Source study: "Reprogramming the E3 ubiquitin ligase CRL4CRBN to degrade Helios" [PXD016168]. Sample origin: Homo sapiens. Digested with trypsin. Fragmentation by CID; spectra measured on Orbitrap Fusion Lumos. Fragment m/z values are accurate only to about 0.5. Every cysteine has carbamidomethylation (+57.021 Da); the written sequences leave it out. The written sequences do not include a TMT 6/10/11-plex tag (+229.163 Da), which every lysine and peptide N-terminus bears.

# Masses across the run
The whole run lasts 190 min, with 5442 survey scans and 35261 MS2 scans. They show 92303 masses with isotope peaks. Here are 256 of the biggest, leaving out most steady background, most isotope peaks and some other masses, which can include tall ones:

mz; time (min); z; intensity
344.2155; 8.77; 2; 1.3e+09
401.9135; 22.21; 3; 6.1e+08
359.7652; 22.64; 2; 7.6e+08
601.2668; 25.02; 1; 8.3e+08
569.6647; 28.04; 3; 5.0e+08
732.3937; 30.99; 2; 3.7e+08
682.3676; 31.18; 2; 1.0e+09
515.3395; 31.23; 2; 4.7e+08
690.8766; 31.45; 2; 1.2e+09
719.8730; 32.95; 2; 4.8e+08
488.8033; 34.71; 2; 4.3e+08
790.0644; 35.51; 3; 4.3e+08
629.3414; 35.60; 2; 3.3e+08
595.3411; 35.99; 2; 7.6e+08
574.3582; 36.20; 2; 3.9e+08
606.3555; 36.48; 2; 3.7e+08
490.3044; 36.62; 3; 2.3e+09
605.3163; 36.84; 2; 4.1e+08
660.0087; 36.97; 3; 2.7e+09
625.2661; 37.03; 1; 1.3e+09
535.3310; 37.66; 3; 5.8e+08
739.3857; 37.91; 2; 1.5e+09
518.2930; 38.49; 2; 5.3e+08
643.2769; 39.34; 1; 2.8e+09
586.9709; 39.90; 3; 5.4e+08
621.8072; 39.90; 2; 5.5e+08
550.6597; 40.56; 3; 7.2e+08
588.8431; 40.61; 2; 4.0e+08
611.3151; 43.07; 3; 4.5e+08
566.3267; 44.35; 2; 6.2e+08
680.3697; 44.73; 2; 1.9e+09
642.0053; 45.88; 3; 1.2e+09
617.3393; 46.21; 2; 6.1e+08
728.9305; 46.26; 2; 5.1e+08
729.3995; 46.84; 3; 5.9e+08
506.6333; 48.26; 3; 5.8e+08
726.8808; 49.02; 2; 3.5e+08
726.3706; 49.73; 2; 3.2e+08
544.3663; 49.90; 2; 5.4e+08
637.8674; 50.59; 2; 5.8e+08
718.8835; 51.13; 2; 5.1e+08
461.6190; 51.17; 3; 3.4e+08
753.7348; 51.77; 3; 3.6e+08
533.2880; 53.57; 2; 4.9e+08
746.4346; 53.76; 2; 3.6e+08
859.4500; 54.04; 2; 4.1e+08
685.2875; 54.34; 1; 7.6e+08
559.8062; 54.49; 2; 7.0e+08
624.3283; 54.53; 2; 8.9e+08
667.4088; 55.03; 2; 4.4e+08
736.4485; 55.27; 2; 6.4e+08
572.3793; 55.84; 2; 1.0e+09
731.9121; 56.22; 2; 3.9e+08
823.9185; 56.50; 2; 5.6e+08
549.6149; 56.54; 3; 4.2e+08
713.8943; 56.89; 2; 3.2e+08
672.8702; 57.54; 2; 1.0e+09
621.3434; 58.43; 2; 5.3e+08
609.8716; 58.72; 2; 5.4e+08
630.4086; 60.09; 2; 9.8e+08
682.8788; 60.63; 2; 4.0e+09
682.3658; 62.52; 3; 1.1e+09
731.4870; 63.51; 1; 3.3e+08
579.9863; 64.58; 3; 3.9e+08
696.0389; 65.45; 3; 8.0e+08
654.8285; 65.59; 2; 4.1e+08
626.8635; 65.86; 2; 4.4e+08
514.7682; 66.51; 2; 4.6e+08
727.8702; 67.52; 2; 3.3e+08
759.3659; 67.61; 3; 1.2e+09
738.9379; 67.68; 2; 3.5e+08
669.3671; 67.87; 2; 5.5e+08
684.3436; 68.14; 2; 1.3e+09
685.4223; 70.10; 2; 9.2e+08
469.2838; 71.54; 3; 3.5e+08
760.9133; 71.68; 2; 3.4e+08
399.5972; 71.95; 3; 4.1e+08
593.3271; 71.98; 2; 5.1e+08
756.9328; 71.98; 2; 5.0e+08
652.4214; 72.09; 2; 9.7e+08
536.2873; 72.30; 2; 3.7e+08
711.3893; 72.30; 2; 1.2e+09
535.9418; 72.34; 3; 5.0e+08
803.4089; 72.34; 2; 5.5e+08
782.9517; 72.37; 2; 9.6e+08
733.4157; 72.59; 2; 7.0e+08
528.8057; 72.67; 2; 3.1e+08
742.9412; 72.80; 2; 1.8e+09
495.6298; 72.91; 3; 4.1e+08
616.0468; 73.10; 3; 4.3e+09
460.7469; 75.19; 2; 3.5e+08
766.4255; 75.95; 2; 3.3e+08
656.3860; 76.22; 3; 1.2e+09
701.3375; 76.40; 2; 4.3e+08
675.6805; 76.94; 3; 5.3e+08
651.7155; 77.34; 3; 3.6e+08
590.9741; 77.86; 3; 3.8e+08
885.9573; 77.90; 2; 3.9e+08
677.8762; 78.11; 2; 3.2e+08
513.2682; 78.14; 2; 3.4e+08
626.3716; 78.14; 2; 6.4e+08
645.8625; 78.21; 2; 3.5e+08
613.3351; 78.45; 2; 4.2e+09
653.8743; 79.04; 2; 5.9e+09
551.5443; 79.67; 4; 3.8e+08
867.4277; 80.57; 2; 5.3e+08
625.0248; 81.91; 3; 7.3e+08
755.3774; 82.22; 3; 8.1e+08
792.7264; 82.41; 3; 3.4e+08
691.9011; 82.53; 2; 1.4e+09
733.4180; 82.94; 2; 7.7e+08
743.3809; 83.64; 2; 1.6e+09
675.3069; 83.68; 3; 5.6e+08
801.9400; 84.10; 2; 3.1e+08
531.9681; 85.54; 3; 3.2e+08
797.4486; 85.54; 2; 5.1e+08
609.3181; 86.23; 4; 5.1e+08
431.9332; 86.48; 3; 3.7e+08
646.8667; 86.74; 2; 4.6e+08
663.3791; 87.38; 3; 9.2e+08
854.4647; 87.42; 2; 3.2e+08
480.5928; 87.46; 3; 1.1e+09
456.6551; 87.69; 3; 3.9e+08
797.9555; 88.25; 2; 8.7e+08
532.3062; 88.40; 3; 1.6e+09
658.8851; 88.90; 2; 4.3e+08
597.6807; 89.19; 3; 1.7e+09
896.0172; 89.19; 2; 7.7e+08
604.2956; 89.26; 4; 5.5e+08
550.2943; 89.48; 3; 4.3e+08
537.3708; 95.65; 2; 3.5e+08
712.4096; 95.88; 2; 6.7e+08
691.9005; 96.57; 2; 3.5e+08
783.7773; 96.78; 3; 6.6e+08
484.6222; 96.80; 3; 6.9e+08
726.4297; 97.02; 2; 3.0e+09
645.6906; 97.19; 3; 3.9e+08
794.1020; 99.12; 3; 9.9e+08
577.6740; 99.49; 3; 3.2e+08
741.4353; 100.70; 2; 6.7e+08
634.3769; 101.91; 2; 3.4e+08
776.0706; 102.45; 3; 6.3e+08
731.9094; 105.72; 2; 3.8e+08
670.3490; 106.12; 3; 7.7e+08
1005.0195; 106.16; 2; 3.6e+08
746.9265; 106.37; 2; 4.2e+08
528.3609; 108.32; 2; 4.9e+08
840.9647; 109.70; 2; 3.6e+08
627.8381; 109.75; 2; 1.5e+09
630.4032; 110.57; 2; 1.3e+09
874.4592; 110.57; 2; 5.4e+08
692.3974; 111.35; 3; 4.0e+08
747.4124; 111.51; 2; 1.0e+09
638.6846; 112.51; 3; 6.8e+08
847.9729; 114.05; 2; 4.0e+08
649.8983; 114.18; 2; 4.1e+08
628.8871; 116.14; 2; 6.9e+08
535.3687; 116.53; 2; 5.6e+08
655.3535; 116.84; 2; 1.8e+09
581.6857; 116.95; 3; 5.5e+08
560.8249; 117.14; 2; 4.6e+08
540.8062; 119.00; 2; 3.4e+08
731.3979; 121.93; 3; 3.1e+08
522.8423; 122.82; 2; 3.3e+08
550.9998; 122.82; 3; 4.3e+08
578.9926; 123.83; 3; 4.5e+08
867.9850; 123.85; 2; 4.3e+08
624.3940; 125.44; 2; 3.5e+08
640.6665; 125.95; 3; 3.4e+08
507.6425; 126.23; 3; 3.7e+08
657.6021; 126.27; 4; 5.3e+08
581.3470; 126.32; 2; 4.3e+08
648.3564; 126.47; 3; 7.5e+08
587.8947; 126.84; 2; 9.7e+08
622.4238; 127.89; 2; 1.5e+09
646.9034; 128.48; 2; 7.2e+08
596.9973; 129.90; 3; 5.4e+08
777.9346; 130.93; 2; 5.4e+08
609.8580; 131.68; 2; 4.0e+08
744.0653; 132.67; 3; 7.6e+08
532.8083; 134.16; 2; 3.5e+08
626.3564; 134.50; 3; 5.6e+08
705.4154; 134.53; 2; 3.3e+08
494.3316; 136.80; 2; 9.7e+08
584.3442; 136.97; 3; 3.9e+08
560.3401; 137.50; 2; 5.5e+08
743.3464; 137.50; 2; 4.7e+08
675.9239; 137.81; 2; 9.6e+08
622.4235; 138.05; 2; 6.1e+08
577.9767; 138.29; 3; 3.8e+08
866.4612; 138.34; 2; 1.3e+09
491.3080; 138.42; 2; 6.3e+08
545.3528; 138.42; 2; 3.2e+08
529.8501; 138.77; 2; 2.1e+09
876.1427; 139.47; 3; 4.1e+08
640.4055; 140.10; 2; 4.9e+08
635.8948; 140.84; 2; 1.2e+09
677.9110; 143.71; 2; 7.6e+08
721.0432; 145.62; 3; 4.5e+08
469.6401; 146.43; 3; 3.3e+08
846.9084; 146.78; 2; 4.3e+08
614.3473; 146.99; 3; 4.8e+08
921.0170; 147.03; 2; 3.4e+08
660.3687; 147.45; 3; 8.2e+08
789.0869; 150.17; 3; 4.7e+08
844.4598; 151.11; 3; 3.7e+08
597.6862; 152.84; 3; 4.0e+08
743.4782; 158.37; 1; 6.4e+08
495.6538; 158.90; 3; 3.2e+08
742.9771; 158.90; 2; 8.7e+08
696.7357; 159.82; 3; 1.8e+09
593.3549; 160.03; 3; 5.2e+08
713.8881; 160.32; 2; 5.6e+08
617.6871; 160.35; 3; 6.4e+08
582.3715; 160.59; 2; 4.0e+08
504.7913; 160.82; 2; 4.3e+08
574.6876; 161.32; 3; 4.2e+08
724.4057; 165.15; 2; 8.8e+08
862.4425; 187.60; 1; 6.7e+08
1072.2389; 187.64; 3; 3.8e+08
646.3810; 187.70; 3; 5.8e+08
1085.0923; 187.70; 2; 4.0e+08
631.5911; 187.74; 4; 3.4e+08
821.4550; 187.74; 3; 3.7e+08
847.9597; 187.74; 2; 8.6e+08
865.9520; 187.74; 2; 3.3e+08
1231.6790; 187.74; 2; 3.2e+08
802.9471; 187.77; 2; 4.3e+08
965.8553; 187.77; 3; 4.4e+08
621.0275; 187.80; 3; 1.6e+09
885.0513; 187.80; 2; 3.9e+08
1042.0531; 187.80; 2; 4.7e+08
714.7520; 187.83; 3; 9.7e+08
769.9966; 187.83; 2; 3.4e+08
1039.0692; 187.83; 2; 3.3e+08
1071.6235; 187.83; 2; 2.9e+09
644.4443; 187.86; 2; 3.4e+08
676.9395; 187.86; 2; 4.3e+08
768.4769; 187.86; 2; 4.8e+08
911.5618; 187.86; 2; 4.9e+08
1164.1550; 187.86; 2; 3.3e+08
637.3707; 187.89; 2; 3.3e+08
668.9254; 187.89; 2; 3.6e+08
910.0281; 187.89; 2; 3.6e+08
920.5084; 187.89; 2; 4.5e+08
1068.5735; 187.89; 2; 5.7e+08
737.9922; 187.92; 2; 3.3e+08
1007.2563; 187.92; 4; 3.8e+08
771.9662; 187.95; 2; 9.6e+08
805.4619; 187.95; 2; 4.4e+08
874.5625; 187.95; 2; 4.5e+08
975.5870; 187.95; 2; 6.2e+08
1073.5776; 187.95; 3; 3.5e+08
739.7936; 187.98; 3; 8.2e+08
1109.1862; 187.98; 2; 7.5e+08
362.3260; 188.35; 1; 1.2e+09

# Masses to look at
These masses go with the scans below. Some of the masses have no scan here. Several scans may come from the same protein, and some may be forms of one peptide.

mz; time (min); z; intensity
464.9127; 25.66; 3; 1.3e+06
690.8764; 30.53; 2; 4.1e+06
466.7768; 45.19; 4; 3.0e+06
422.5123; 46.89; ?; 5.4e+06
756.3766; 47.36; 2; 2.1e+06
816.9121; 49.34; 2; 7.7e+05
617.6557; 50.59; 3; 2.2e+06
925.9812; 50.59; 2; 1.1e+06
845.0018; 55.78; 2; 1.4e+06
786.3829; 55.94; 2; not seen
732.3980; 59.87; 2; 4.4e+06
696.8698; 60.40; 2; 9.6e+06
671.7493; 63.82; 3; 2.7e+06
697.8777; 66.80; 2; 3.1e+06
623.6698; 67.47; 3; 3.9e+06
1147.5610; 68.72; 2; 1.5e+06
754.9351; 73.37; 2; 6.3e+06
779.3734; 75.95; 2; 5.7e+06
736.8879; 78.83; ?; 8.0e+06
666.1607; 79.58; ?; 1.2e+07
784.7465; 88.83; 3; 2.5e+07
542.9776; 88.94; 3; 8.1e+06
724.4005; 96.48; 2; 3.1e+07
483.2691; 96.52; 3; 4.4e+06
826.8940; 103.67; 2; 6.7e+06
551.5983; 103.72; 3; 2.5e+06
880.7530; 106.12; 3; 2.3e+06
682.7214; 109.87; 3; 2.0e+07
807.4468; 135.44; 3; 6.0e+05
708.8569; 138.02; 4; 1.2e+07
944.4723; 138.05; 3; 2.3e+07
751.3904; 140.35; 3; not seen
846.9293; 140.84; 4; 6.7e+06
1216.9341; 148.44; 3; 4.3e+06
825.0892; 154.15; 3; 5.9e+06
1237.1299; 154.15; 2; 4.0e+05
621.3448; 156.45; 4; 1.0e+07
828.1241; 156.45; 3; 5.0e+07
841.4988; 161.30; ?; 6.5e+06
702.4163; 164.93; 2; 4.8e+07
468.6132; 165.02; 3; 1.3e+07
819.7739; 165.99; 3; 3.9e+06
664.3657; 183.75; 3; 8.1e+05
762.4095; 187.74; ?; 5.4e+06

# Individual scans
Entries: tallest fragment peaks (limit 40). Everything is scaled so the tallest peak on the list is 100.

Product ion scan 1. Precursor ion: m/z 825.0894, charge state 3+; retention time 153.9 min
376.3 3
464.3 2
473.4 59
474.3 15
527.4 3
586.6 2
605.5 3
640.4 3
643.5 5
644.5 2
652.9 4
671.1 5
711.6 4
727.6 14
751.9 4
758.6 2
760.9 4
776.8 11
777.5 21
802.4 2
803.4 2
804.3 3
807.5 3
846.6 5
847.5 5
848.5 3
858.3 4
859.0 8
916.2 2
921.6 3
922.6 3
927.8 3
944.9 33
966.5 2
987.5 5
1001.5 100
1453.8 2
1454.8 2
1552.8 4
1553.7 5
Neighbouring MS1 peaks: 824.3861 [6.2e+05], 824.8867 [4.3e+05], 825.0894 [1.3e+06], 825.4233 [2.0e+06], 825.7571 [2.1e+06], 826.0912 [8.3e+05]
ID: TCNPTYNEMLVYDGIPK (confidence 99%)
From: Phosphatidylinositol 4-phosphate 3-kinase C2 domain-containing subunit beta (PIK3C2B, O00750)
Marked peaks: 376.3 y1, 473.4 y2, 586.6 y3, 643.5 y4, 758.6 y5, 921.6 y6, 803.4 b5, 966.5 b6, 671.1 b9^2+, 1453.8 b10, 727.6 b10^2+, 1552.8 b11, 776.8 b11^2+, 944.9 b14^2+, 474.3 y2 M+1, 644.5 y4 M+1, 1454.8 b10 M+1

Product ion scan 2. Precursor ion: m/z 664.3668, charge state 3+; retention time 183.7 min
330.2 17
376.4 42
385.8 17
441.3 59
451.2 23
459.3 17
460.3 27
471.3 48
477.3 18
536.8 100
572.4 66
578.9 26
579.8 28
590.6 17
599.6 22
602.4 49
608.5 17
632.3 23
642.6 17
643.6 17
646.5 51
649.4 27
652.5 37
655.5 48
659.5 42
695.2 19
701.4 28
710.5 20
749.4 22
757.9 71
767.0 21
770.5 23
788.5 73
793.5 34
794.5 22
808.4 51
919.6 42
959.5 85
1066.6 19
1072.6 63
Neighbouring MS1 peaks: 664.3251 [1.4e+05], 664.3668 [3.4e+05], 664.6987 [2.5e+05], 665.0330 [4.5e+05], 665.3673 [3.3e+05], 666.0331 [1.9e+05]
ID: unknown

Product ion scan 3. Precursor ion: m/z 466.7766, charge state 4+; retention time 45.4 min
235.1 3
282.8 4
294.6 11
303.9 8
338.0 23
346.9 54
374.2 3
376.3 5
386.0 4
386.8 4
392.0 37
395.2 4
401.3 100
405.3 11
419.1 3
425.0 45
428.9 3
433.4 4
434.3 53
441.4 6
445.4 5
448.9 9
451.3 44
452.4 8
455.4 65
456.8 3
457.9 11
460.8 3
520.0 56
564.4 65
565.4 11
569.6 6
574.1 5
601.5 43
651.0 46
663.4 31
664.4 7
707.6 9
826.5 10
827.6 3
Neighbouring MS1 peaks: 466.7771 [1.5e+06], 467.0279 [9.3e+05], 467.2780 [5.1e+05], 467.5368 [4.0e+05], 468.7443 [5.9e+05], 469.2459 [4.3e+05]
ID: KQGHEYVILYR (confidence 99%)
From: Autophagy-related protein 13 (ATG13, O75143)
Marked peaks: 338.0 y2, 451.3 y3, 564.4 y4, 282.8 y4^2+, 663.4 y5, 826.5 y6, 294.6 b1^2+, 386.8 b3^2+, 455.4 b4^2+, 520.0 b5^2+, 346.9 b5^3+, 601.5 b6^2+, 401.3 b6^3+, 651.0 b7^2+, 707.6 b8^2+, 452.4 y3 M+1, 565.4 y4 M+1, 664.4 y5 M+1, 827.6 y6 M+1

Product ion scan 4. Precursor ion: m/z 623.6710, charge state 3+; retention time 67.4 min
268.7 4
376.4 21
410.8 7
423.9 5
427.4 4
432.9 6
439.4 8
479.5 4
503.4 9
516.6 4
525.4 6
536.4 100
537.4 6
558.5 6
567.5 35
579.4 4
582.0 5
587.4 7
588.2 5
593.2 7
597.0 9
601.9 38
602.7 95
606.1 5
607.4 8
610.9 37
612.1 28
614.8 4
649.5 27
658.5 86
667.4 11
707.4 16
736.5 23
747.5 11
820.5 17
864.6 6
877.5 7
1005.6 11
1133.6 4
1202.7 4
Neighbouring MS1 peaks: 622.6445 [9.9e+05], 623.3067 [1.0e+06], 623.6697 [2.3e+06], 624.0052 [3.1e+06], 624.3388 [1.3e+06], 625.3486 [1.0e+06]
ID: EGYQLGQQSLCK (confidence 99%)
From: Probable helicase senataxin (SETX, Q7Z333)
Marked peaks: 376.4 y1, 536.4 y2, 268.7 y2^2+, 649.5 y3, 736.5 y4, 864.6 y5, 432.9 y5^2+, 525.4 y7^2+, 582.0 y8^2+, 579.4 b3, 707.4 b4, 820.5 b5, 410.8 b5^2+, 877.5 b6, 439.4 b6^2+, 1005.6 b7, 503.4 b7^2+, 1133.6 b8, 567.5 b8^2+, 610.9 b9^2+, 667.4 b10^2+, 558.5 b8-18^2+, 1202.7 b9-18, 601.9 b9-18^2+, 658.5 b10-18^2+, 537.4 y2 M+1

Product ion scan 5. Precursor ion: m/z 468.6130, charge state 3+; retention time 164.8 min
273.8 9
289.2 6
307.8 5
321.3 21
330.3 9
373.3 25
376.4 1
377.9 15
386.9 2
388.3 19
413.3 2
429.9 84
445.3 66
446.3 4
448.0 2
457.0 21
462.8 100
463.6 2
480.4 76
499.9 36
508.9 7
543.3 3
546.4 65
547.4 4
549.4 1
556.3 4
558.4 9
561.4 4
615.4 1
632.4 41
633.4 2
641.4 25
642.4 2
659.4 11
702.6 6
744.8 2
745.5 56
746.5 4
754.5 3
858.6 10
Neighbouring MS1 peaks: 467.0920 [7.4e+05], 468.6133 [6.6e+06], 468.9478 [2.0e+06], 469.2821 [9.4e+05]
ID: MLSALLTGVNR (confidence 99%)
From: CCAAT/enhancer-binding protein zeta (CEBPZ, Q03701)
Marked peaks: 289.2 y2, 388.3 y3, 445.3 y4, 546.4 y5, 273.8 y5^2+, 659.4 y6, 330.3 y6^2+, 386.9 y7^2+, 561.4 b3, 632.4 b4, 745.5 b5, 373.3 b5^2+, 858.6 b6, 429.9 b6^2+, 480.4 b7^2+, 508.9 b8^2+, 558.4 b9^2+, 641.4 y6-18, 321.3 y6-18^2+, 754.5 y7-18, 377.9 y7-18^2+, 457.0 y9-18^2+, 543.3 b3-18, 499.9 b8-18^2+, 462.8 p-18^3+, 547.4 y5 M+1, 633.4 b4 M+1, 642.4 y6-18 M+1, 746.5 b5 M+1

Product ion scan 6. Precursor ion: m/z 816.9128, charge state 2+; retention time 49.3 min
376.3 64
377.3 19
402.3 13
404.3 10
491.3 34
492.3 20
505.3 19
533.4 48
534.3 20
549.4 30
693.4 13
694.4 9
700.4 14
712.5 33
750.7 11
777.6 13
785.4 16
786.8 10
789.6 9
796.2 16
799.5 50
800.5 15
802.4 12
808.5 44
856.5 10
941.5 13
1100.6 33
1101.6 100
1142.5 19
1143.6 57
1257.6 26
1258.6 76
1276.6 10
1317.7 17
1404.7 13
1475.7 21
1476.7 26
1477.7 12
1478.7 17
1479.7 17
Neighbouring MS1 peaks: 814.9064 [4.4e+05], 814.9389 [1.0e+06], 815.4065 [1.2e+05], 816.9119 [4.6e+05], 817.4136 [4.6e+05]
ID: SSEPFYSDDK (confidence 99%)
From: Ubiquitin carboxyl-terminal hydrolase 21 (USP21, Q9UK80)
Marked peaks: 491.3 y2, 693.4 y4, 856.5 y5, 1100.6 y7, 404.3 b2, 533.4 b3, 777.6 b5, 1142.5 b8, 1257.6 b9, 505.3 a3, 376.3 y1 or a2, 534.3 b3 M+1

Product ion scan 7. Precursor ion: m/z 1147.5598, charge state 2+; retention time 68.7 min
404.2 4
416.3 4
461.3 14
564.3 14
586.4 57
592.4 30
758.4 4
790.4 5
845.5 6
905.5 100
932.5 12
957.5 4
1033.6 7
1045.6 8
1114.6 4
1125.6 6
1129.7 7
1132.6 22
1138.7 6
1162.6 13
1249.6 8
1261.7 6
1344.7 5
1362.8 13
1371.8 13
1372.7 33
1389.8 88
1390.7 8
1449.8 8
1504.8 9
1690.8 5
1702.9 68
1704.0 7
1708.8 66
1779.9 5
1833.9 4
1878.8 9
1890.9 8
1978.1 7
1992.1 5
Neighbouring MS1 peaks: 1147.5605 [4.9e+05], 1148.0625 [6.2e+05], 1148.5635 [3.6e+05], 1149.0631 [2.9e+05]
ID: SSGMPTDQESLSSGDAVLQR (confidence 99%)
From: A-kinase anchor protein 13 (AKAP13, Q12802)
Marked peaks: 416.3 y3, 586.4 y5, 758.4 y7, 845.5 y8, 932.5 y9, 1045.6 y10, 1132.6 y11, 1261.7 y12, 1389.8 y13, 1504.8 y14, 1702.9 y16, 1833.9 y17, 1890.9 y18, 1978.1 y19, 404.2 b2, 461.3 b3, 592.4 b4, 790.4 b6, 905.5 b7, 1033.6 b8, 1162.6 b9, 1249.6 b10, 1362.8 b11, 1449.8 b12, 1708.8 b15, 1779.9 b16, 1878.8 b17, 1992.1 b18, 1114.6 y11-18, 1371.8 y13-18, 1372.7 y13-17, 1344.7 b11-18, 1690.8 b15-18, 564.3 a4, 1138.7 p-18^2+, 1390.7 y13 M+1, 1704.0 y16 M+1

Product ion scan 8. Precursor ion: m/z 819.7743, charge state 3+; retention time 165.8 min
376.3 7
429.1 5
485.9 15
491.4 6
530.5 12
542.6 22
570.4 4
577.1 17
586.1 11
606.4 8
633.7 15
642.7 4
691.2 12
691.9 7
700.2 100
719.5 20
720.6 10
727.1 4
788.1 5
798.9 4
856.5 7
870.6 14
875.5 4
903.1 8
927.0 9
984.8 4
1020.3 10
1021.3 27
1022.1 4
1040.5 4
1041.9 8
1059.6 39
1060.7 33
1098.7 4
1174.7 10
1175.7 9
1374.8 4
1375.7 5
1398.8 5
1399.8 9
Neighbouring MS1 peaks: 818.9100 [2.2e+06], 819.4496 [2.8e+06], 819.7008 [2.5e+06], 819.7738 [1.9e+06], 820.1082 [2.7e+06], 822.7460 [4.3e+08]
ID: GDGFIHNLSLDPSGVLDDK (confidence 99%)
From: Probable helicase senataxin (SETX, Q7Z333)
Marked peaks: 376.3 y1, 491.4 y2, 875.5 y6, 1059.6 y8, 530.5 y8^2+, 1174.7 y9, 1374.8 y11, 856.5 b6, 485.9 b7^2+, 542.6 b8^2+, 586.1 b9^2+, 642.7 b10^2+, 1398.8 b11, 700.2 b11^2+, 1041.9 b18^2+, 577.1 b9-18^2+, 633.7 b10-18^2+, 606.4 y3 or b4, 691.2 b11-18^2+ or b11-17^2+, 719.5 y4 or b5, 1060.7 y8 M+1, 1175.7 y9 M+1

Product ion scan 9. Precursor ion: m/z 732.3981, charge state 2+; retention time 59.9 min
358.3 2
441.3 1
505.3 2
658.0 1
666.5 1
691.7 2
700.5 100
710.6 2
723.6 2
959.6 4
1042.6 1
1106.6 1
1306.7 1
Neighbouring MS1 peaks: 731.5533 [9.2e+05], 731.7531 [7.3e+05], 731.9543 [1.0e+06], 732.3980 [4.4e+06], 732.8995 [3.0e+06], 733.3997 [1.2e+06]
ID: QM[+15.9949]PQPTFTLR (confidence 60%) / other (confidence 40%)
From: Caspase-8 (CASP8, Q14790), if the peptide is right
Marked peaks: 959.6 y8, 358.3 b1, 505.3 b2, 723.6 p-18^2+

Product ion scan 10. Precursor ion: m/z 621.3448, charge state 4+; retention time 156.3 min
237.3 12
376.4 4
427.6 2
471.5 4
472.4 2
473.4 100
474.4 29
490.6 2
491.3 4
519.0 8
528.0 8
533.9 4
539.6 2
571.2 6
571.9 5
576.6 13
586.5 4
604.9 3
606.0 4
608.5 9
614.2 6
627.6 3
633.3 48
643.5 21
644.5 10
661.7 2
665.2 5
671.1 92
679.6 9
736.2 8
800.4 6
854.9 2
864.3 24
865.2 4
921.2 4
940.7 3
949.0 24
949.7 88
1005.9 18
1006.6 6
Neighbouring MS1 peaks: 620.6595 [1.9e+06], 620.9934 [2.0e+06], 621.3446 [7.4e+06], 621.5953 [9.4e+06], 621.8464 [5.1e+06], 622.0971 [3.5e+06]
ID: HSVDGESLSSELQQLGLPK (confidence 99%)
From: COMM domain-containing protein 4 (COMMD4, Q9H0A8)
Marked peaks: 376.4 y1, 473.4 y2, 237.3 y2^2+, 586.5 y3, 643.5 y4, 471.5 b7^2+, 528.0 b8^2+, 679.6 b11^2+, 736.2 b12^2+, 864.3 b14^2+, 949.0 b16^2+, 1005.9 b17^2+, 606.0 b10-18^2+, 474.4 y2 M+1, 644.5 y4 M+1

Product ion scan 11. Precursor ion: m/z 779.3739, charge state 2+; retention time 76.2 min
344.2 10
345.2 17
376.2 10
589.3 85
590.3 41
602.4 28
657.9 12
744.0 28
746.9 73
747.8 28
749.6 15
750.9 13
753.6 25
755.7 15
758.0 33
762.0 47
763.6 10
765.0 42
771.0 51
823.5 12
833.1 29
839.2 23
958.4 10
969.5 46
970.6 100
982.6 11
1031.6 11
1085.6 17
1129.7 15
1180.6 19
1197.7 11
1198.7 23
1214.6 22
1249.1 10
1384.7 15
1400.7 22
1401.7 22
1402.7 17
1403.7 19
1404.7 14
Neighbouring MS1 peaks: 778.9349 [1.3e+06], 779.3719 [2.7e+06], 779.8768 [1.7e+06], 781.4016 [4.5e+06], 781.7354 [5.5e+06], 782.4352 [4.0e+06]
ID: DEDFSTSSVWR (confidence 90%)
From: Histone-lysine N-methyltransferase SETDB1 (SETDB1, Q15047)
Marked peaks: 969.5 y8, 345.2 b1, 589.3 b3, 823.5 b5, 1197.7 b9, 344.2 y2-17, 590.3 b3 M+1

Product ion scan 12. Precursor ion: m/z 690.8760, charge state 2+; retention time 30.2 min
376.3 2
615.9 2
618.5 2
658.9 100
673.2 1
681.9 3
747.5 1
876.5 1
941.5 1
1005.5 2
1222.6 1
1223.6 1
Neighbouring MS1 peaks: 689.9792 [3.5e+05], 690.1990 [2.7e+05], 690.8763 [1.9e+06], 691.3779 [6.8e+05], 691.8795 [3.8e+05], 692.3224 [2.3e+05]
ID: GAM[+15.9949]EELEK (confidence 90%)
From: Mothers against decapentaplegic homolog 1 (SMAD1, Q15797) (or a close relative)
Marked peaks: 376.3 y1, 618.5 y3, 876.5 b6, 681.9 p-18^2+

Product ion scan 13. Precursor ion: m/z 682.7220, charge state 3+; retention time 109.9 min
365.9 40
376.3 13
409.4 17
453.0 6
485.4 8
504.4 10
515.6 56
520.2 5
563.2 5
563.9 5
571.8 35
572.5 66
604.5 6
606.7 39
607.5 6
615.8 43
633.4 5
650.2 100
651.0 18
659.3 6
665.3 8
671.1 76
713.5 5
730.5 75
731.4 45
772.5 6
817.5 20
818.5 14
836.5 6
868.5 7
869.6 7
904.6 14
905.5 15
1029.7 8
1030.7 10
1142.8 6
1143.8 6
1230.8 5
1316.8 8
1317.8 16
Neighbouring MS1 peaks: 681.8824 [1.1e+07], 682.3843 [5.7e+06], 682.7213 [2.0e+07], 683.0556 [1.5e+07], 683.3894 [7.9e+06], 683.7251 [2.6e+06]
ID: GVVSLSQELSSPEQK (confidence 99%)
From: AP-4 complex subunit mu-1 (AP4M1, O00189)
Marked peaks: 376.3 y1, 504.4 y2, 633.4 y3, 730.5 y4, 365.9 y4^2+, 817.5 y5, 409.4 y5^2+, 904.6 y6, 453.0 y6^2+, 485.4 b3, 1029.7 b8, 515.6 b8^2+, 1142.8 b9, 571.8 b9^2+, 615.8 b10^2+, 1316.8 b11, 713.5 y4-17, 606.7 b10-18^2+, 650.2 b11-18^2+, 731.4 y4 M+1, 818.5 y5 M+1

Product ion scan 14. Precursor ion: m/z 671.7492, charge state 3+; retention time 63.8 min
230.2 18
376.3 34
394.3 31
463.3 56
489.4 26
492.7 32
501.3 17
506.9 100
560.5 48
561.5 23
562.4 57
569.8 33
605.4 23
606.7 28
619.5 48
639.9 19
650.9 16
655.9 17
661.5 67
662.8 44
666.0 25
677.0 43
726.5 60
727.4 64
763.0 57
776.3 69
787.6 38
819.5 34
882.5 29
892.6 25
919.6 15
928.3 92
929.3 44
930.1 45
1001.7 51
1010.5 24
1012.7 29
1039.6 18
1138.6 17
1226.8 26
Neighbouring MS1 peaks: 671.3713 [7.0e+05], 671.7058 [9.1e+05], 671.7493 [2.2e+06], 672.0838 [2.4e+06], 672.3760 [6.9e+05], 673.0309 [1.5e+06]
ID: SLKPQPQDVVSK (confidence 99%)
From: CCAAT/enhancer-binding protein zeta (CEBPZ, Q03701)
Marked peaks: 376.3 y1, 463.3 y2, 562.4 y3, 661.5 y4, 1001.7 y7, 501.3 y7^2+, 1226.8 y9, 787.6 b3, 394.3 b3^2+, 1012.7 b5, 506.9 b5^2+, 619.5 b7^2+, 677.0 b8^2+, 726.5 b9^2+, 776.3 b10^2+, 819.5 b11^2+, 666.0 p-18^3+

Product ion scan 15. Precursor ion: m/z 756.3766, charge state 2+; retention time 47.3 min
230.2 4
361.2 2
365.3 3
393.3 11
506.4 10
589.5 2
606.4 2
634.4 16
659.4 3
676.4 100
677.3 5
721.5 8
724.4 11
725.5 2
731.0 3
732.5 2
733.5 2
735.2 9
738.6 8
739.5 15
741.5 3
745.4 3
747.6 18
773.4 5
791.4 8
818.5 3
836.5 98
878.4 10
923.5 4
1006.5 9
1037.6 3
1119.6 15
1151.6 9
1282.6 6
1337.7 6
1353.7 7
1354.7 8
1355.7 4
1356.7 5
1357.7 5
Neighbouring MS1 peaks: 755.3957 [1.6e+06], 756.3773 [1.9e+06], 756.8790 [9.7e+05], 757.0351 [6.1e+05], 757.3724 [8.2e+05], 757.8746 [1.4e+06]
ID: YLQSN[+0.9840]SNNWR (confidence 99%)
From: E3 ubiquitin-protein ligase HUWE1 (HUWE1, Q7Z6Z7)
Marked peaks: 361.2 y2, 589.5 y4, 676.4 y5, 791.4 y6, 878.4 y7, 1006.5 y8, 1119.6 y9, 393.3 b1, 506.4 b2, 634.4 b3, 721.5 b4, 836.5 b5, 923.5 b6, 1037.6 b7, 1151.6 b8, 1337.7 b9, 659.4 y5-17, 773.4 y6-18, 818.5 b5-18, 365.3 a1, 606.4 a3, 747.6 p-18^2+, 677.3 y5 M+1

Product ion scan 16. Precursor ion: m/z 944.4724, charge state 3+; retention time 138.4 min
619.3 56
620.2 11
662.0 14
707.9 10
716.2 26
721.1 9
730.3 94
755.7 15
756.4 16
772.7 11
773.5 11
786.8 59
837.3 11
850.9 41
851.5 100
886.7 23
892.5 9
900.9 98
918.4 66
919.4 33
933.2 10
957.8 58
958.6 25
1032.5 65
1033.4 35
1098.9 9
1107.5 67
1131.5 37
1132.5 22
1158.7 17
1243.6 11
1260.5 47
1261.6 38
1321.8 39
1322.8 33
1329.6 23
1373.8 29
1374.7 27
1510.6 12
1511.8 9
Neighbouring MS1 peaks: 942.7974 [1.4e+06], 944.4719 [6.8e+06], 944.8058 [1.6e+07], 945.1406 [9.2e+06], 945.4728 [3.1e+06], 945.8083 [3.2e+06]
ID: IEISTIASNYHLEVNPSDAGNSDR (confidence 99%)
From: Replication factor C subunit 3 (RFC3, P40938)
Marked peaks: 619.3 y6, 918.4 y9, 1032.5 y10, 1131.5 y11, 1260.5 y12, 1373.8 y13, 1510.6 y14, 755.7 y14^2+, 837.3 y15^2+, 886.7 b6, 1158.7 b9, 1321.8 b10, 730.3 b11^2+, 786.8 b12^2+, 850.9 b13^2+, 900.9 b14^2+, 957.8 b15^2+, 1107.5 b18^2+, 1329.6 b23^2+, 1243.6 y12-17, 721.1 y20^3+ or b11-18^2+, 620.2 y6 M+1, 919.4 y9 M+1, 1033.4 y10 M+1, 1132.5 y11 M+1, 1261.6 y12 M+1, 1322.8 b10 M+1, 1374.7 y13 M+1, 1511.8 y14 M+1

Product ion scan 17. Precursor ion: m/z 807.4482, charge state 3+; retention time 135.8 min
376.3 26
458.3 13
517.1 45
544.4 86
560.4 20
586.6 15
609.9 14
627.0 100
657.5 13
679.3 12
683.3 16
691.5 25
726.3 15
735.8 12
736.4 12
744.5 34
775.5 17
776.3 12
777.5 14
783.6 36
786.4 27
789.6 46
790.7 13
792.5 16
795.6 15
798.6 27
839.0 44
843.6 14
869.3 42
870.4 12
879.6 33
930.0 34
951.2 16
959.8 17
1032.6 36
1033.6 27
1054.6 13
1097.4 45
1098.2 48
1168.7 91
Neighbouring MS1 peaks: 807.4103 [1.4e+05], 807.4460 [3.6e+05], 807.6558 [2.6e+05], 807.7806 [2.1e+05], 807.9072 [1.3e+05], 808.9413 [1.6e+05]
ID: DLPPCQDLPPSQVSLPAK (confidence 90%)
From: Regulator of G-protein signaling 3 (RGS3, P49796)
Marked peaks: 376.3 y1, 544.4 y3, 657.5 y4, 744.5 y5, 843.6 y6, 627.0 y10^2+, 683.3 y11^2+, 458.3 b2, 1168.7 b8, 789.6 b12^2+, 839.0 b13^2+, 930.0 b15-18^2+

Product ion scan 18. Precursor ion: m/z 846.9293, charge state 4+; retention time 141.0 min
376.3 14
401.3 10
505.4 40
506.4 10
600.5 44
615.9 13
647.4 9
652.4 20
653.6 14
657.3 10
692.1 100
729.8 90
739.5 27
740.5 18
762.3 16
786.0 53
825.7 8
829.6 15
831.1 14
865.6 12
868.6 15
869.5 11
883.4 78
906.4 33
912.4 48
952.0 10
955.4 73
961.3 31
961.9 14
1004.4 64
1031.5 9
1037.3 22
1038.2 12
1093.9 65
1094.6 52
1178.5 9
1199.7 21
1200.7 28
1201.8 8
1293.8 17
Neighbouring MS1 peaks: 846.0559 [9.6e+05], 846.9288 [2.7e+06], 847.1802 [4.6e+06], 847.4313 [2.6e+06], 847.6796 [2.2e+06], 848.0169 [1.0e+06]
ID: STDRLPSAHTCFNQLDLPAYESFEK (confidence 99%)
From: E3 ubiquitin-protein ligase HUWE1 (HUWE1, Q7Z6Z7)
Marked peaks: 376.3 y1, 505.4 y2, 652.4 y3, 739.5 y4, 868.6 y5, 1031.5 y6, 1199.7 y8, 600.5 y8^2+, 829.6 y19^3+, 615.9 b14^3+, 1037.3 b16^2+, 692.1 b16^3+, 1093.9 b17^2+, 729.8 b17^3+, 961.3 b23^3+, 825.7 y12-18^2+, 506.4 y2 M+1

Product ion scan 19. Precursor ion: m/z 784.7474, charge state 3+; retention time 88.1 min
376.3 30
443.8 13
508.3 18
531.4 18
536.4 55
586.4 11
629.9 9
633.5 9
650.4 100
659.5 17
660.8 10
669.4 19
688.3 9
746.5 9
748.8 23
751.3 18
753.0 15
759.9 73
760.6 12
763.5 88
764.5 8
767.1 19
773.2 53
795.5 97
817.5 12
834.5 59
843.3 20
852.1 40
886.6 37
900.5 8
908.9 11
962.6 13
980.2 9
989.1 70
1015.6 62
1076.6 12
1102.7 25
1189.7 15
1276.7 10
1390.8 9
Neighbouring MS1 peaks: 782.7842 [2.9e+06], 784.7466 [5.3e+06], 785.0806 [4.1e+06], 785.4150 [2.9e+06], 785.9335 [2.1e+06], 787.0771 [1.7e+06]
ID: STIQNLESSSNQALNCK (confidence 99%)
From: Intron Large complex component GCFC2 (GCFC2, P16383)
Marked peaks: 376.3 y1, 536.4 y2, 650.4 y3, 763.5 y4, 834.5 y5, 962.6 y6, 1076.6 y7, 669.4 y10^2+, 531.4 b3, 659.5 b4, 886.6 b6, 443.8 b6^2+, 1015.6 b7, 508.3 b7^2+, 1102.7 b8, 1189.7 b9, 1276.7 b10, 1390.8 b11, 759.9 b12^2+, 795.5 b13^2+, 852.1 b14^2+, 908.9 b15^2+, 989.1 b16^2+, 633.5 y3-17, 746.5 y4-17, 817.5 y5-17, 586.4 b9-18^2+, 629.9 b10-18^2+, 980.2 b16-18^2+, 764.5 y4 M+1

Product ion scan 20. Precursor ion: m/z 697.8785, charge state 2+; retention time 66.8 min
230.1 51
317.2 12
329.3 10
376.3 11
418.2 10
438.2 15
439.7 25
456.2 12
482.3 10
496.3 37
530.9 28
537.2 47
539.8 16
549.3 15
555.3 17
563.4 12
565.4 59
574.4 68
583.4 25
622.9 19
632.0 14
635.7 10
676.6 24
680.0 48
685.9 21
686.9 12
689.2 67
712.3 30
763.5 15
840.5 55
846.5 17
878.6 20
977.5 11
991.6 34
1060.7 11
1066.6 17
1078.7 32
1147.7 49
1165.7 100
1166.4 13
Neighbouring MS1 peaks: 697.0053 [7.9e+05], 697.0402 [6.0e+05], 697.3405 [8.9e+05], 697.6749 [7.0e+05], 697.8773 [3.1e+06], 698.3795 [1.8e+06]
ID: VPHSLDLSSPN (confidence 99%)
From: E3 ubiquitin-protein ligase HUWE1 (HUWE1, Q7Z6Z7)
Marked peaks: 230.1 y2, 317.2 y3, 1066.6 y10, 329.3 b1, 563.4 b3, 763.5 b5, 878.6 b6, 991.6 b7, 496.3 b7^2+, 1078.7 b8, 539.8 b8^2+, 1165.7 b9, 583.4 b9^2+, 632.0 b10^2+, 1060.7 b8-18, 1147.7 b9-18, 689.2 p-18^2+

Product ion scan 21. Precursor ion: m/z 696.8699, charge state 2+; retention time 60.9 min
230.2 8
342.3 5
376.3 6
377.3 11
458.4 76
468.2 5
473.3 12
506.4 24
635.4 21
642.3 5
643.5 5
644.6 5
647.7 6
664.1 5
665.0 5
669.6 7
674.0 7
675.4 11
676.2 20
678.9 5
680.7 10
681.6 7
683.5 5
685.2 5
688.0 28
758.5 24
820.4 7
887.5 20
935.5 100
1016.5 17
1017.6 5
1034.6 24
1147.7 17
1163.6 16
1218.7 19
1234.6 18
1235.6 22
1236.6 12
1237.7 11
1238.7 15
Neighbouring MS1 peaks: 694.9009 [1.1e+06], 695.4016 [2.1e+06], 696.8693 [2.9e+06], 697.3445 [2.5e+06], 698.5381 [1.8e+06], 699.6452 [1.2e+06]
ID: FEEGQDVLAR (confidence 99%)
From: Metal-response element-binding transcription factor 2 (MTF2, Q9Y483)
Marked peaks: 458.4 y4, 758.5 y7, 887.5 y8, 1016.5 y9, 377.3 b1, 506.4 b2, 635.4 b3, 820.4 b5, 935.5 b6, 1034.6 b7, 1147.7 b8, 1218.7 b9, 683.5 y6-18, 675.4 b4-17, 688.0 p-18^2+

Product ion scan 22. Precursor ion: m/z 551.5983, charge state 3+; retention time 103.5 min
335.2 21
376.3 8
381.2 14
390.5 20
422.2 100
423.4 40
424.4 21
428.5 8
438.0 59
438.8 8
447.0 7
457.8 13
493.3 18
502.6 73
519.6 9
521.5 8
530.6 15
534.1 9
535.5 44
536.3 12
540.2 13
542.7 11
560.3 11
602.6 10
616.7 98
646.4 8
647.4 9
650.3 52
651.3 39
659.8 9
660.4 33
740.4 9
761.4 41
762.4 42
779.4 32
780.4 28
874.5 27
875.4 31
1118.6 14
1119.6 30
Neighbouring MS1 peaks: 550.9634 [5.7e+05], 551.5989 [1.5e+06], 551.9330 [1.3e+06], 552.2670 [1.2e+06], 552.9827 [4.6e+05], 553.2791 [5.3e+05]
ID: TWEDIEDISCR (confidence 99%)
From: Histone-lysine N-methyltransferase SETDB1 (SETDB1, Q15047)
Marked peaks: 335.2 y2, 422.2 y3, 535.5 y4, 650.3 y5, 779.4 y6, 390.5 y6^2+, 447.0 y7^2+, 646.4 b3, 761.4 b4, 874.5 b5, 438.0 b5^2+, 502.6 b6^2+, 1118.6 b7, 616.7 b8^2+, 659.8 b9^2+, 493.3 b6-18^2+, 381.2 y6-18^2+ or b4^2+, 536.3 y4 M+1

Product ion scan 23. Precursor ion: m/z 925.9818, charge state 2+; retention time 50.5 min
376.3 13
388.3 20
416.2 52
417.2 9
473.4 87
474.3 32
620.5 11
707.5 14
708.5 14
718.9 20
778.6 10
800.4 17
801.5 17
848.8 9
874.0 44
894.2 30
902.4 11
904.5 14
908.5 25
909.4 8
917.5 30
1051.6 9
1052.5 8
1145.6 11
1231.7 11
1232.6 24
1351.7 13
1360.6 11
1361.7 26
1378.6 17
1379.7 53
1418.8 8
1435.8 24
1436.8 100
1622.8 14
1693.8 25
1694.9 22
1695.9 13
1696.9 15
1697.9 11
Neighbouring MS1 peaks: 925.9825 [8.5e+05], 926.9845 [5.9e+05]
ID: GEPGTEEGSASFPK (confidence 99%)
From: Cysteine/serine-rich nuclear protein 2 (CSRNP2, Q9H175)
Marked peaks: 376.3 y1, 473.4 y2, 620.5 y3, 707.5 y4, 778.6 y5, 1051.6 y8, 1435.8 y12, 718.9 y12^2+, 416.2 b2, 800.4 b6, 1231.7 b11, 1378.6 b12, 904.5 y7-18, 1418.8 y12-17, 1360.6 b12-18, 388.3 a2, 417.2 b2 M+1, 474.3 y2 M+1

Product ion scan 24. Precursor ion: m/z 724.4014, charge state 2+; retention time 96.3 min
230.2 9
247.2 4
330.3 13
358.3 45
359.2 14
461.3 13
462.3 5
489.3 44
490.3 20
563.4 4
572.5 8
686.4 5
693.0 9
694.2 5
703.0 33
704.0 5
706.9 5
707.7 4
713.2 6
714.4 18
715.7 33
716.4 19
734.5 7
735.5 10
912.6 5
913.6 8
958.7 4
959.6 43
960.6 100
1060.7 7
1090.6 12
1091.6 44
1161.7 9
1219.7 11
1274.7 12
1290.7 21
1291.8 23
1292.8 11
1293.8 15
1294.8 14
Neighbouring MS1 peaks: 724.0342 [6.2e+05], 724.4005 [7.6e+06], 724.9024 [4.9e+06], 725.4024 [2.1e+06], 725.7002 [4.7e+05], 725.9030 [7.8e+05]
ID: QMPQPTFTLR (confidence 90%)
From: Caspase-8 (CASP8, Q14790)
Marked peaks: 734.5 y6, 959.6 y8, 1090.6 y9, 358.3 b1, 489.3 b2, 714.4 b4, 912.6 b6, 330.3 a1, 461.3 a2, 686.4 a4, 715.7 p-18^2+, 359.2 b1 M+1, 490.3 b2 M+1

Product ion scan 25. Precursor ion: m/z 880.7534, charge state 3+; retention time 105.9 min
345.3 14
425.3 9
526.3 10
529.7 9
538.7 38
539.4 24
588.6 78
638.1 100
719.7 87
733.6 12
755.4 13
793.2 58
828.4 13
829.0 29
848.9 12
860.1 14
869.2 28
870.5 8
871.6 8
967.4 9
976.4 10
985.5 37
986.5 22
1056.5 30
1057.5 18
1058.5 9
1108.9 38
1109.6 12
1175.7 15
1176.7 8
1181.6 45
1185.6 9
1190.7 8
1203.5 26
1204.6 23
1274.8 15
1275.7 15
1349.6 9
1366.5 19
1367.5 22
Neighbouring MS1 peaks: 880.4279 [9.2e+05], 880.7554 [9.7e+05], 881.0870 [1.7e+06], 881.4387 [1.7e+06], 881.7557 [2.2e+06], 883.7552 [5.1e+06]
ID: DPPPPGTQGVVYFADDDNTYSR (confidence 99%)
From: Galactosylgalactosylxylosylprotein 3-beta-glucuronosyltransferase 3 (B3GAT3, O94766)
Marked peaks: 425.3 y3, 526.3 y4, 755.4 y6, 870.5 y7, 985.5 y8, 1056.5 y9, 1203.5 y10, 1366.5 y11, 345.3 b1, 539.4 b3, 1175.7 b10, 588.6 b10^2+, 1274.8 b11, 638.1 b11^2+, 719.7 b12^2+, 793.2 b13^2+, 828.4 b14^2+, 1108.9 b19^2+, 967.4 y8-18, 1185.6 y10-18, 1349.6 y11-17, 733.6 y12^2+ or b5, 986.5 y8 M+1, 1057.5 y9 M+1, 1176.7 b10 M+1, 1204.6 y10 M+1, 1275.7 b11 M+1

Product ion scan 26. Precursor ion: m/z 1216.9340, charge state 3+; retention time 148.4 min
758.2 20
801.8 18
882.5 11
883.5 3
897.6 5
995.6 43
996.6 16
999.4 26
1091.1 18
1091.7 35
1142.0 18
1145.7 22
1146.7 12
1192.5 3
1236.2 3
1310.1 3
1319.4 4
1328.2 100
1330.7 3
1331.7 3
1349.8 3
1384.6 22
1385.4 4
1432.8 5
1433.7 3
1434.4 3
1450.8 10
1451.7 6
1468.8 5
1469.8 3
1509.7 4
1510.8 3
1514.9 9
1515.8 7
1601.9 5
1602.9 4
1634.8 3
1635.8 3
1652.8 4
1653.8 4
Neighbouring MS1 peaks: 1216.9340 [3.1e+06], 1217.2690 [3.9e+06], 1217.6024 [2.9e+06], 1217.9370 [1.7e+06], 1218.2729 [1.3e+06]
ID: S[+79.9663]QEEVLPSSTTPSPGGALSPSGQPSSSATEVVLR (confidence 80%) / other (confidence 20%)
From: Bridging integrator 2 (BIN2, Q9UBW5), if the peptide is right
Marked peaks: 1145.7 y11, 1330.7 y13, 1514.9 y15, 758.2 y15^2+, 1601.9 y16, 801.8 y16^2+, 999.4 y21^2+, 1091.1 y23^2+, 1142.0 y24^2+, 1384.6 y29^2+, 882.5 b5, 995.6 b6, 1468.8 b11, 1652.8 b13, 897.6 b6-98, 1349.8 b10-18, 1450.8 b11-18, 1634.8 b13-18, 883.5 b5 M+1, 996.6 b6 M+1, 1146.7 y11 M+1, 1469.8 b11 M+1, 1515.8 y15 M+1, 1602.9 y16 M+1, 1653.8 b13 M+1

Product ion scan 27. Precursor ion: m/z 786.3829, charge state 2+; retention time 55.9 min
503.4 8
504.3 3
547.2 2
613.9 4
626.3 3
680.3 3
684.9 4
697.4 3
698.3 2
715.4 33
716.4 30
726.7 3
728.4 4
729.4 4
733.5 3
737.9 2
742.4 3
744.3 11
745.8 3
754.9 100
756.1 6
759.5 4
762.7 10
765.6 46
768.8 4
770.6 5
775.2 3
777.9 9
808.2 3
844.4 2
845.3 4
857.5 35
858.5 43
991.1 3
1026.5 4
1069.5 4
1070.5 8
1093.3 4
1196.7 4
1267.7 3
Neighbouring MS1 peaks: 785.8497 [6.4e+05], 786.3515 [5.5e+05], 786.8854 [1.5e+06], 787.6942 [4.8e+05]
ID: CLPQEPPGSATDA (confidence 90%)
From: Patatin-like phospholipase domain-containing protein 6 (PNPLA6, Q8IY17)
Marked peaks: 715.4 y8, 844.4 y9, 1069.5 y11, 503.4 b2, 728.4 b4, 857.5 b5, 697.4 y8-18, 504.3 b2 M+1

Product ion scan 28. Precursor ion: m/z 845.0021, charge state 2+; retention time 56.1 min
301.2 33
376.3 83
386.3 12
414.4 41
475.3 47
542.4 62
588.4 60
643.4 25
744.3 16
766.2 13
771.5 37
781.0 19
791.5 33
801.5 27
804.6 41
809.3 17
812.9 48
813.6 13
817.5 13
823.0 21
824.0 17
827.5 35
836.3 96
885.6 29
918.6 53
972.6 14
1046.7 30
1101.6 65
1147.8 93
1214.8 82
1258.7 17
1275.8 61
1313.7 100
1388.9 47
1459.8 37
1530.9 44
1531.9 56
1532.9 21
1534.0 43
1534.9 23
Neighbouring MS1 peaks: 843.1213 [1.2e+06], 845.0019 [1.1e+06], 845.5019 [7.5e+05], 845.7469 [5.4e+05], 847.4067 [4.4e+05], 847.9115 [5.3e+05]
ID: ALQTQNSEIVK (confidence 99%)
From: Metal-response element-binding transcription factor 2 (MTF2, Q9Y483)
Marked peaks: 376.3 y1, 475.3 y2, 588.4 y3, 804.6 y5, 918.6 y6, 1046.7 y7, 1147.8 y8, 1275.8 y9, 1388.9 y10, 301.2 b1, 414.4 b2, 542.4 b3, 643.4 b4, 771.5 b5, 885.6 b6, 972.6 b7, 1101.6 b8, 1214.8 b9, 1313.7 b10, 1258.7 y9-17, 386.3 a2, 836.3 p-18^2+

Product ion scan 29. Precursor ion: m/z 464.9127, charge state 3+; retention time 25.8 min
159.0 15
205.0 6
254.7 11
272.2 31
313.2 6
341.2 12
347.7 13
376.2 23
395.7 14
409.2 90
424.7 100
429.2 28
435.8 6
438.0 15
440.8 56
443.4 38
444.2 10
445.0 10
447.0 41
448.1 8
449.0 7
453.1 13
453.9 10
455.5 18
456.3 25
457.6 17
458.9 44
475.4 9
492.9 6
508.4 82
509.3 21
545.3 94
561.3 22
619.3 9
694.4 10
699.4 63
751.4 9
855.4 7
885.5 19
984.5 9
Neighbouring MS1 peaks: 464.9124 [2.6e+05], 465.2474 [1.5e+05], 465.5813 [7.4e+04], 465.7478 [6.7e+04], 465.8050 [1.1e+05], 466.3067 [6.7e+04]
ID: EGEPGWVHPR (confidence 99%)
From: Galactosylgalactosylxylosylprotein 3-beta-glucuronosyltransferase 3 (B3GAT3, O94766)
Marked peaks: 272.2 y2, 409.2 y3, 205.0 y3^2+, 508.4 y4, 254.7 y4^2+, 694.4 y5, 347.7 y5^2+, 751.4 y6, 376.2 y6^2+, 424.7 y7^2+, 545.3 b3, 699.4 b5, 885.5 b6, 443.4 b6^2+, 984.5 b7, 492.9 b7^2+, 561.3 b8^2+, 341.2 b5-18^2+, 458.9 p-18^3+, 159.0 immonium W, 509.3 y4 M+1

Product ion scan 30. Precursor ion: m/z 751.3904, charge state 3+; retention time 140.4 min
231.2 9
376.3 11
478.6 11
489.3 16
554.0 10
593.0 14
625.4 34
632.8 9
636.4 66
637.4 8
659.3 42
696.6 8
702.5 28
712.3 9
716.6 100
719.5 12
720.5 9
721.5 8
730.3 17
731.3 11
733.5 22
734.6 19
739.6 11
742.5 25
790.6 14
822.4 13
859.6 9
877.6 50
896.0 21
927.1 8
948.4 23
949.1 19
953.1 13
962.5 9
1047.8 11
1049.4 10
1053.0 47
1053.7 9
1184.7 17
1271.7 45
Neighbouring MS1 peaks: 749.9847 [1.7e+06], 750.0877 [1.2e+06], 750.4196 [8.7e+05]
ID: unknown

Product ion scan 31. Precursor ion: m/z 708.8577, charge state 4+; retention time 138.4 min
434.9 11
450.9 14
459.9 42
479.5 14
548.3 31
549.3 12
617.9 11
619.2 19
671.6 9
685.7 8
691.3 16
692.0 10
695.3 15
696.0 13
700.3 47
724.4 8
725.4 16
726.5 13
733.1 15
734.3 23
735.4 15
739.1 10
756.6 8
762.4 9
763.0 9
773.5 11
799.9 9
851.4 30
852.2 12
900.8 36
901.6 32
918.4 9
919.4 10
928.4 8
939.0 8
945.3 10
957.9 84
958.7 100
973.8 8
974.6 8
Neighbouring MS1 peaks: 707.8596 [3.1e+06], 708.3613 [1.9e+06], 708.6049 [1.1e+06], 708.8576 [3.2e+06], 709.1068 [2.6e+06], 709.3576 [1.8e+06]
ID: IEISTIASNYHLEVNPSDAGNSDR at M+1 (confidence 90%)
From: Replication factor C subunit 3 (RFC3, P40938)
Marked peaks: 548.3 y5, 619.2 y6, 734.3 y7, 918.4 y9, 459.9 y9^2+, 973.8 y18^2+, 773.5 b5, 851.4 b13^2+, 900.8 b14^2+, 957.9 b15^2+, 549.3 y5 M+1

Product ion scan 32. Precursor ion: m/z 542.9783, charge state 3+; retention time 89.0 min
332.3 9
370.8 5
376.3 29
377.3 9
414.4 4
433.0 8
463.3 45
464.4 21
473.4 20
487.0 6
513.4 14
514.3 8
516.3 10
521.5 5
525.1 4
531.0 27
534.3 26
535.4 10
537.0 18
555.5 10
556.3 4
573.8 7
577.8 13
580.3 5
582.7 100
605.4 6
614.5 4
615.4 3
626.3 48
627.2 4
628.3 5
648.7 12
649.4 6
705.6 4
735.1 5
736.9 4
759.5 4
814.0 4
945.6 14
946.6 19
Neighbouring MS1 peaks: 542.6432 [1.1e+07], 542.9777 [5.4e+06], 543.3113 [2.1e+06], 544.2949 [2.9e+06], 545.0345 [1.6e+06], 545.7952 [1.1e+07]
ID: AIVTTDDFASK at M+1 (confidence 99%)
From: G patch domain-containing protein 1 (GPATCH1, Q9BRR8)
Marked peaks: 376.3 y1, 463.3 y2, 534.3 y3, 414.4 b2, 513.4 b3, 614.5 b4, 945.6 b7, 473.4 b7^2+, 582.7 b9^2+, 626.3 b10^2+, 516.3 y3-18, 537.0 p-18^3+, 377.3 y1 M+1, 535.4 y3 M+1

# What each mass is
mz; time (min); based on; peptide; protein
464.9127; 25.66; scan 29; EGEPGWVHPR; B3GAT3
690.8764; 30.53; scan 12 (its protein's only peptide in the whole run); GAM[+15.9949]EELEK; SMAD1 (or a close relative) (rests on one peptide)
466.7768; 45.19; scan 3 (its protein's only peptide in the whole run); KQGHEYVILYR; ATG13 (rests on one peptide)
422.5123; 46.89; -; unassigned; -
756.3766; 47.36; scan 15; YLQSN[+0.9840]SNNWR; HUWE1
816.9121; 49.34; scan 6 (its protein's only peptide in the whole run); SSEPFYSDDK; USP21 (rests on one peptide)
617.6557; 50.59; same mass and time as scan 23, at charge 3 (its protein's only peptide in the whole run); GEPGTEEGSASFPK; CSRNP2 (rests on one peptide)
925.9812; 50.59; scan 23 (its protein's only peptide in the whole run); GEPGTEEGSASFPK; CSRNP2 (rests on one peptide)
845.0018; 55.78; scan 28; ALQTQNSEIVK; MTF2
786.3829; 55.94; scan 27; CLPQEPPGSATDA; PNPLA6
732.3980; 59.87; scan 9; QM[+15.9949]PQPTFTLR (uncertain); CASP8, if the peptide is right
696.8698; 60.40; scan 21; FEEGQDVLAR; MTF2
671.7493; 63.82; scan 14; SLKPQPQDVVSK; CEBPZ
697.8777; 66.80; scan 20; VPHSLDLSSPN; HUWE1
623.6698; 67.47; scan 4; EGYQLGQQSLCK; SETX
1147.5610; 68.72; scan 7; SSGMPTDQESLSSGDAVLQR; AKAP13
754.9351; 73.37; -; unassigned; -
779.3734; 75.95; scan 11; DEDFSTSSVWR; SETDB1
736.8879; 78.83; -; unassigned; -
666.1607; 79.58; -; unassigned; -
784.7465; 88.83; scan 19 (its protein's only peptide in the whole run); STIQNLESSSNQALNCK; GCFC2 (rests on one peptide)
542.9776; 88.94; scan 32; AIVTTDDFASK at M+1; GPATCH1
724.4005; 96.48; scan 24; QMPQPTFTLR; CASP8
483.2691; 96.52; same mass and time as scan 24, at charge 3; QMPQPTFTLR; CASP8
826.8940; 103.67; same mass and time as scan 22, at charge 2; TWEDIEDISCR; SETDB1
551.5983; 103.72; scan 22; TWEDIEDISCR; SETDB1
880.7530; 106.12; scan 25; DPPPPGTQGVVYFADDDNTYSR; B3GAT3
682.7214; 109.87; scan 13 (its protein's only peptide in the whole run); GVVSLSQELSSPEQK; AP4M1 (rests on one peptide)
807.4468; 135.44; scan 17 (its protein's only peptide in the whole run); DLPPCQDLPPSQVSLPAK; RGS3 (rests on one peptide)
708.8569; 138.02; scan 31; IEISTIASNYHLEVNPSDAGNSDR at M+1; RFC3
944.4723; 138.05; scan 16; IEISTIASNYHLEVNPSDAGNSDR; RFC3
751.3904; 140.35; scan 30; unassigned; -
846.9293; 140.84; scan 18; STDRLPSAHTCFNQLDLPAYESFEK; HUWE1
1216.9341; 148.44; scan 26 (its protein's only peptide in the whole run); S[+79.9663]QEEVLPSSTTPSPGGALSPSGQPSSSATEVVLR (uncertain); BIN2, if the peptide is right (rests on one peptide)
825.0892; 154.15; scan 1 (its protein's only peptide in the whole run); TCNPTYNEMLVYDGIPK; PIK3C2B (rests on one peptide)
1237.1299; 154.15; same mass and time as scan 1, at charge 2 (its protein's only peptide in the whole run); TCNPTYNEMLVYDGIPK; PIK3C2B (rests on one peptide)
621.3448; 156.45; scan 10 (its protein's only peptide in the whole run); HSVDGESLSSELQQLGLPK; COMMD4 (rests on one peptide)
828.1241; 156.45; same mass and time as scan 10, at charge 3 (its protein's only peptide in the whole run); HSVDGESLSSELQQLGLPK; COMMD4 (rests on one peptide)
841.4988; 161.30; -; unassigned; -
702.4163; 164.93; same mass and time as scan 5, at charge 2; MLSALLTGVNR; CEBPZ
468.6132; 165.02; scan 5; MLSALLTGVNR; CEBPZ
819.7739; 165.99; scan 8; GDGFIHNLSLDPSGVLDDK; SETX
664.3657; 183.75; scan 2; unassigned; -
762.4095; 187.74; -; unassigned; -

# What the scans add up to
- Scans 4 and 8: 2 peptides of Probable helicase senataxin (SETX, Q7Z333). These scans cover residues 545-556 and 834-852 of its 2677 residues.
- Scans 5 and 14: 2 peptides of CCAAT/enhancer-binding protein zeta (CEBPZ, Q03701). These scans cover residues 193-204 and 482-492 of its 1054 residues.
- Scans 11 and 22: 2 peptides of Histone-lysine N-methyltransferase SETDB1 (SETDB1, Q15047). These scans cover residues 320-330 and 913-923 of its 1291 residues.
- Scans 15, 18 and 20: 3 peptides of E3 ubiquitin-protein ligase HUWE1 (HUWE1, Q7Z6Z7). These scans cover residues 1609-1618, 2228-2238 and 4331-4355 of its 4374 residues.
- Scans 21 and 28: 2 peptides of Metal-response element-binding transcription factor 2 (MTF2, Q9Y483). These scans cover residues 46-55 and 507-517 of its 593 residues.
- Scans 25 and 29: 2 peptides of Galactosylgalactosylxylosylprotein 3-beta-glucuronosyltransferase 3 (B3GAT3, O94766). These scans cover residues 147-156 and 180-201 of its 335 residues.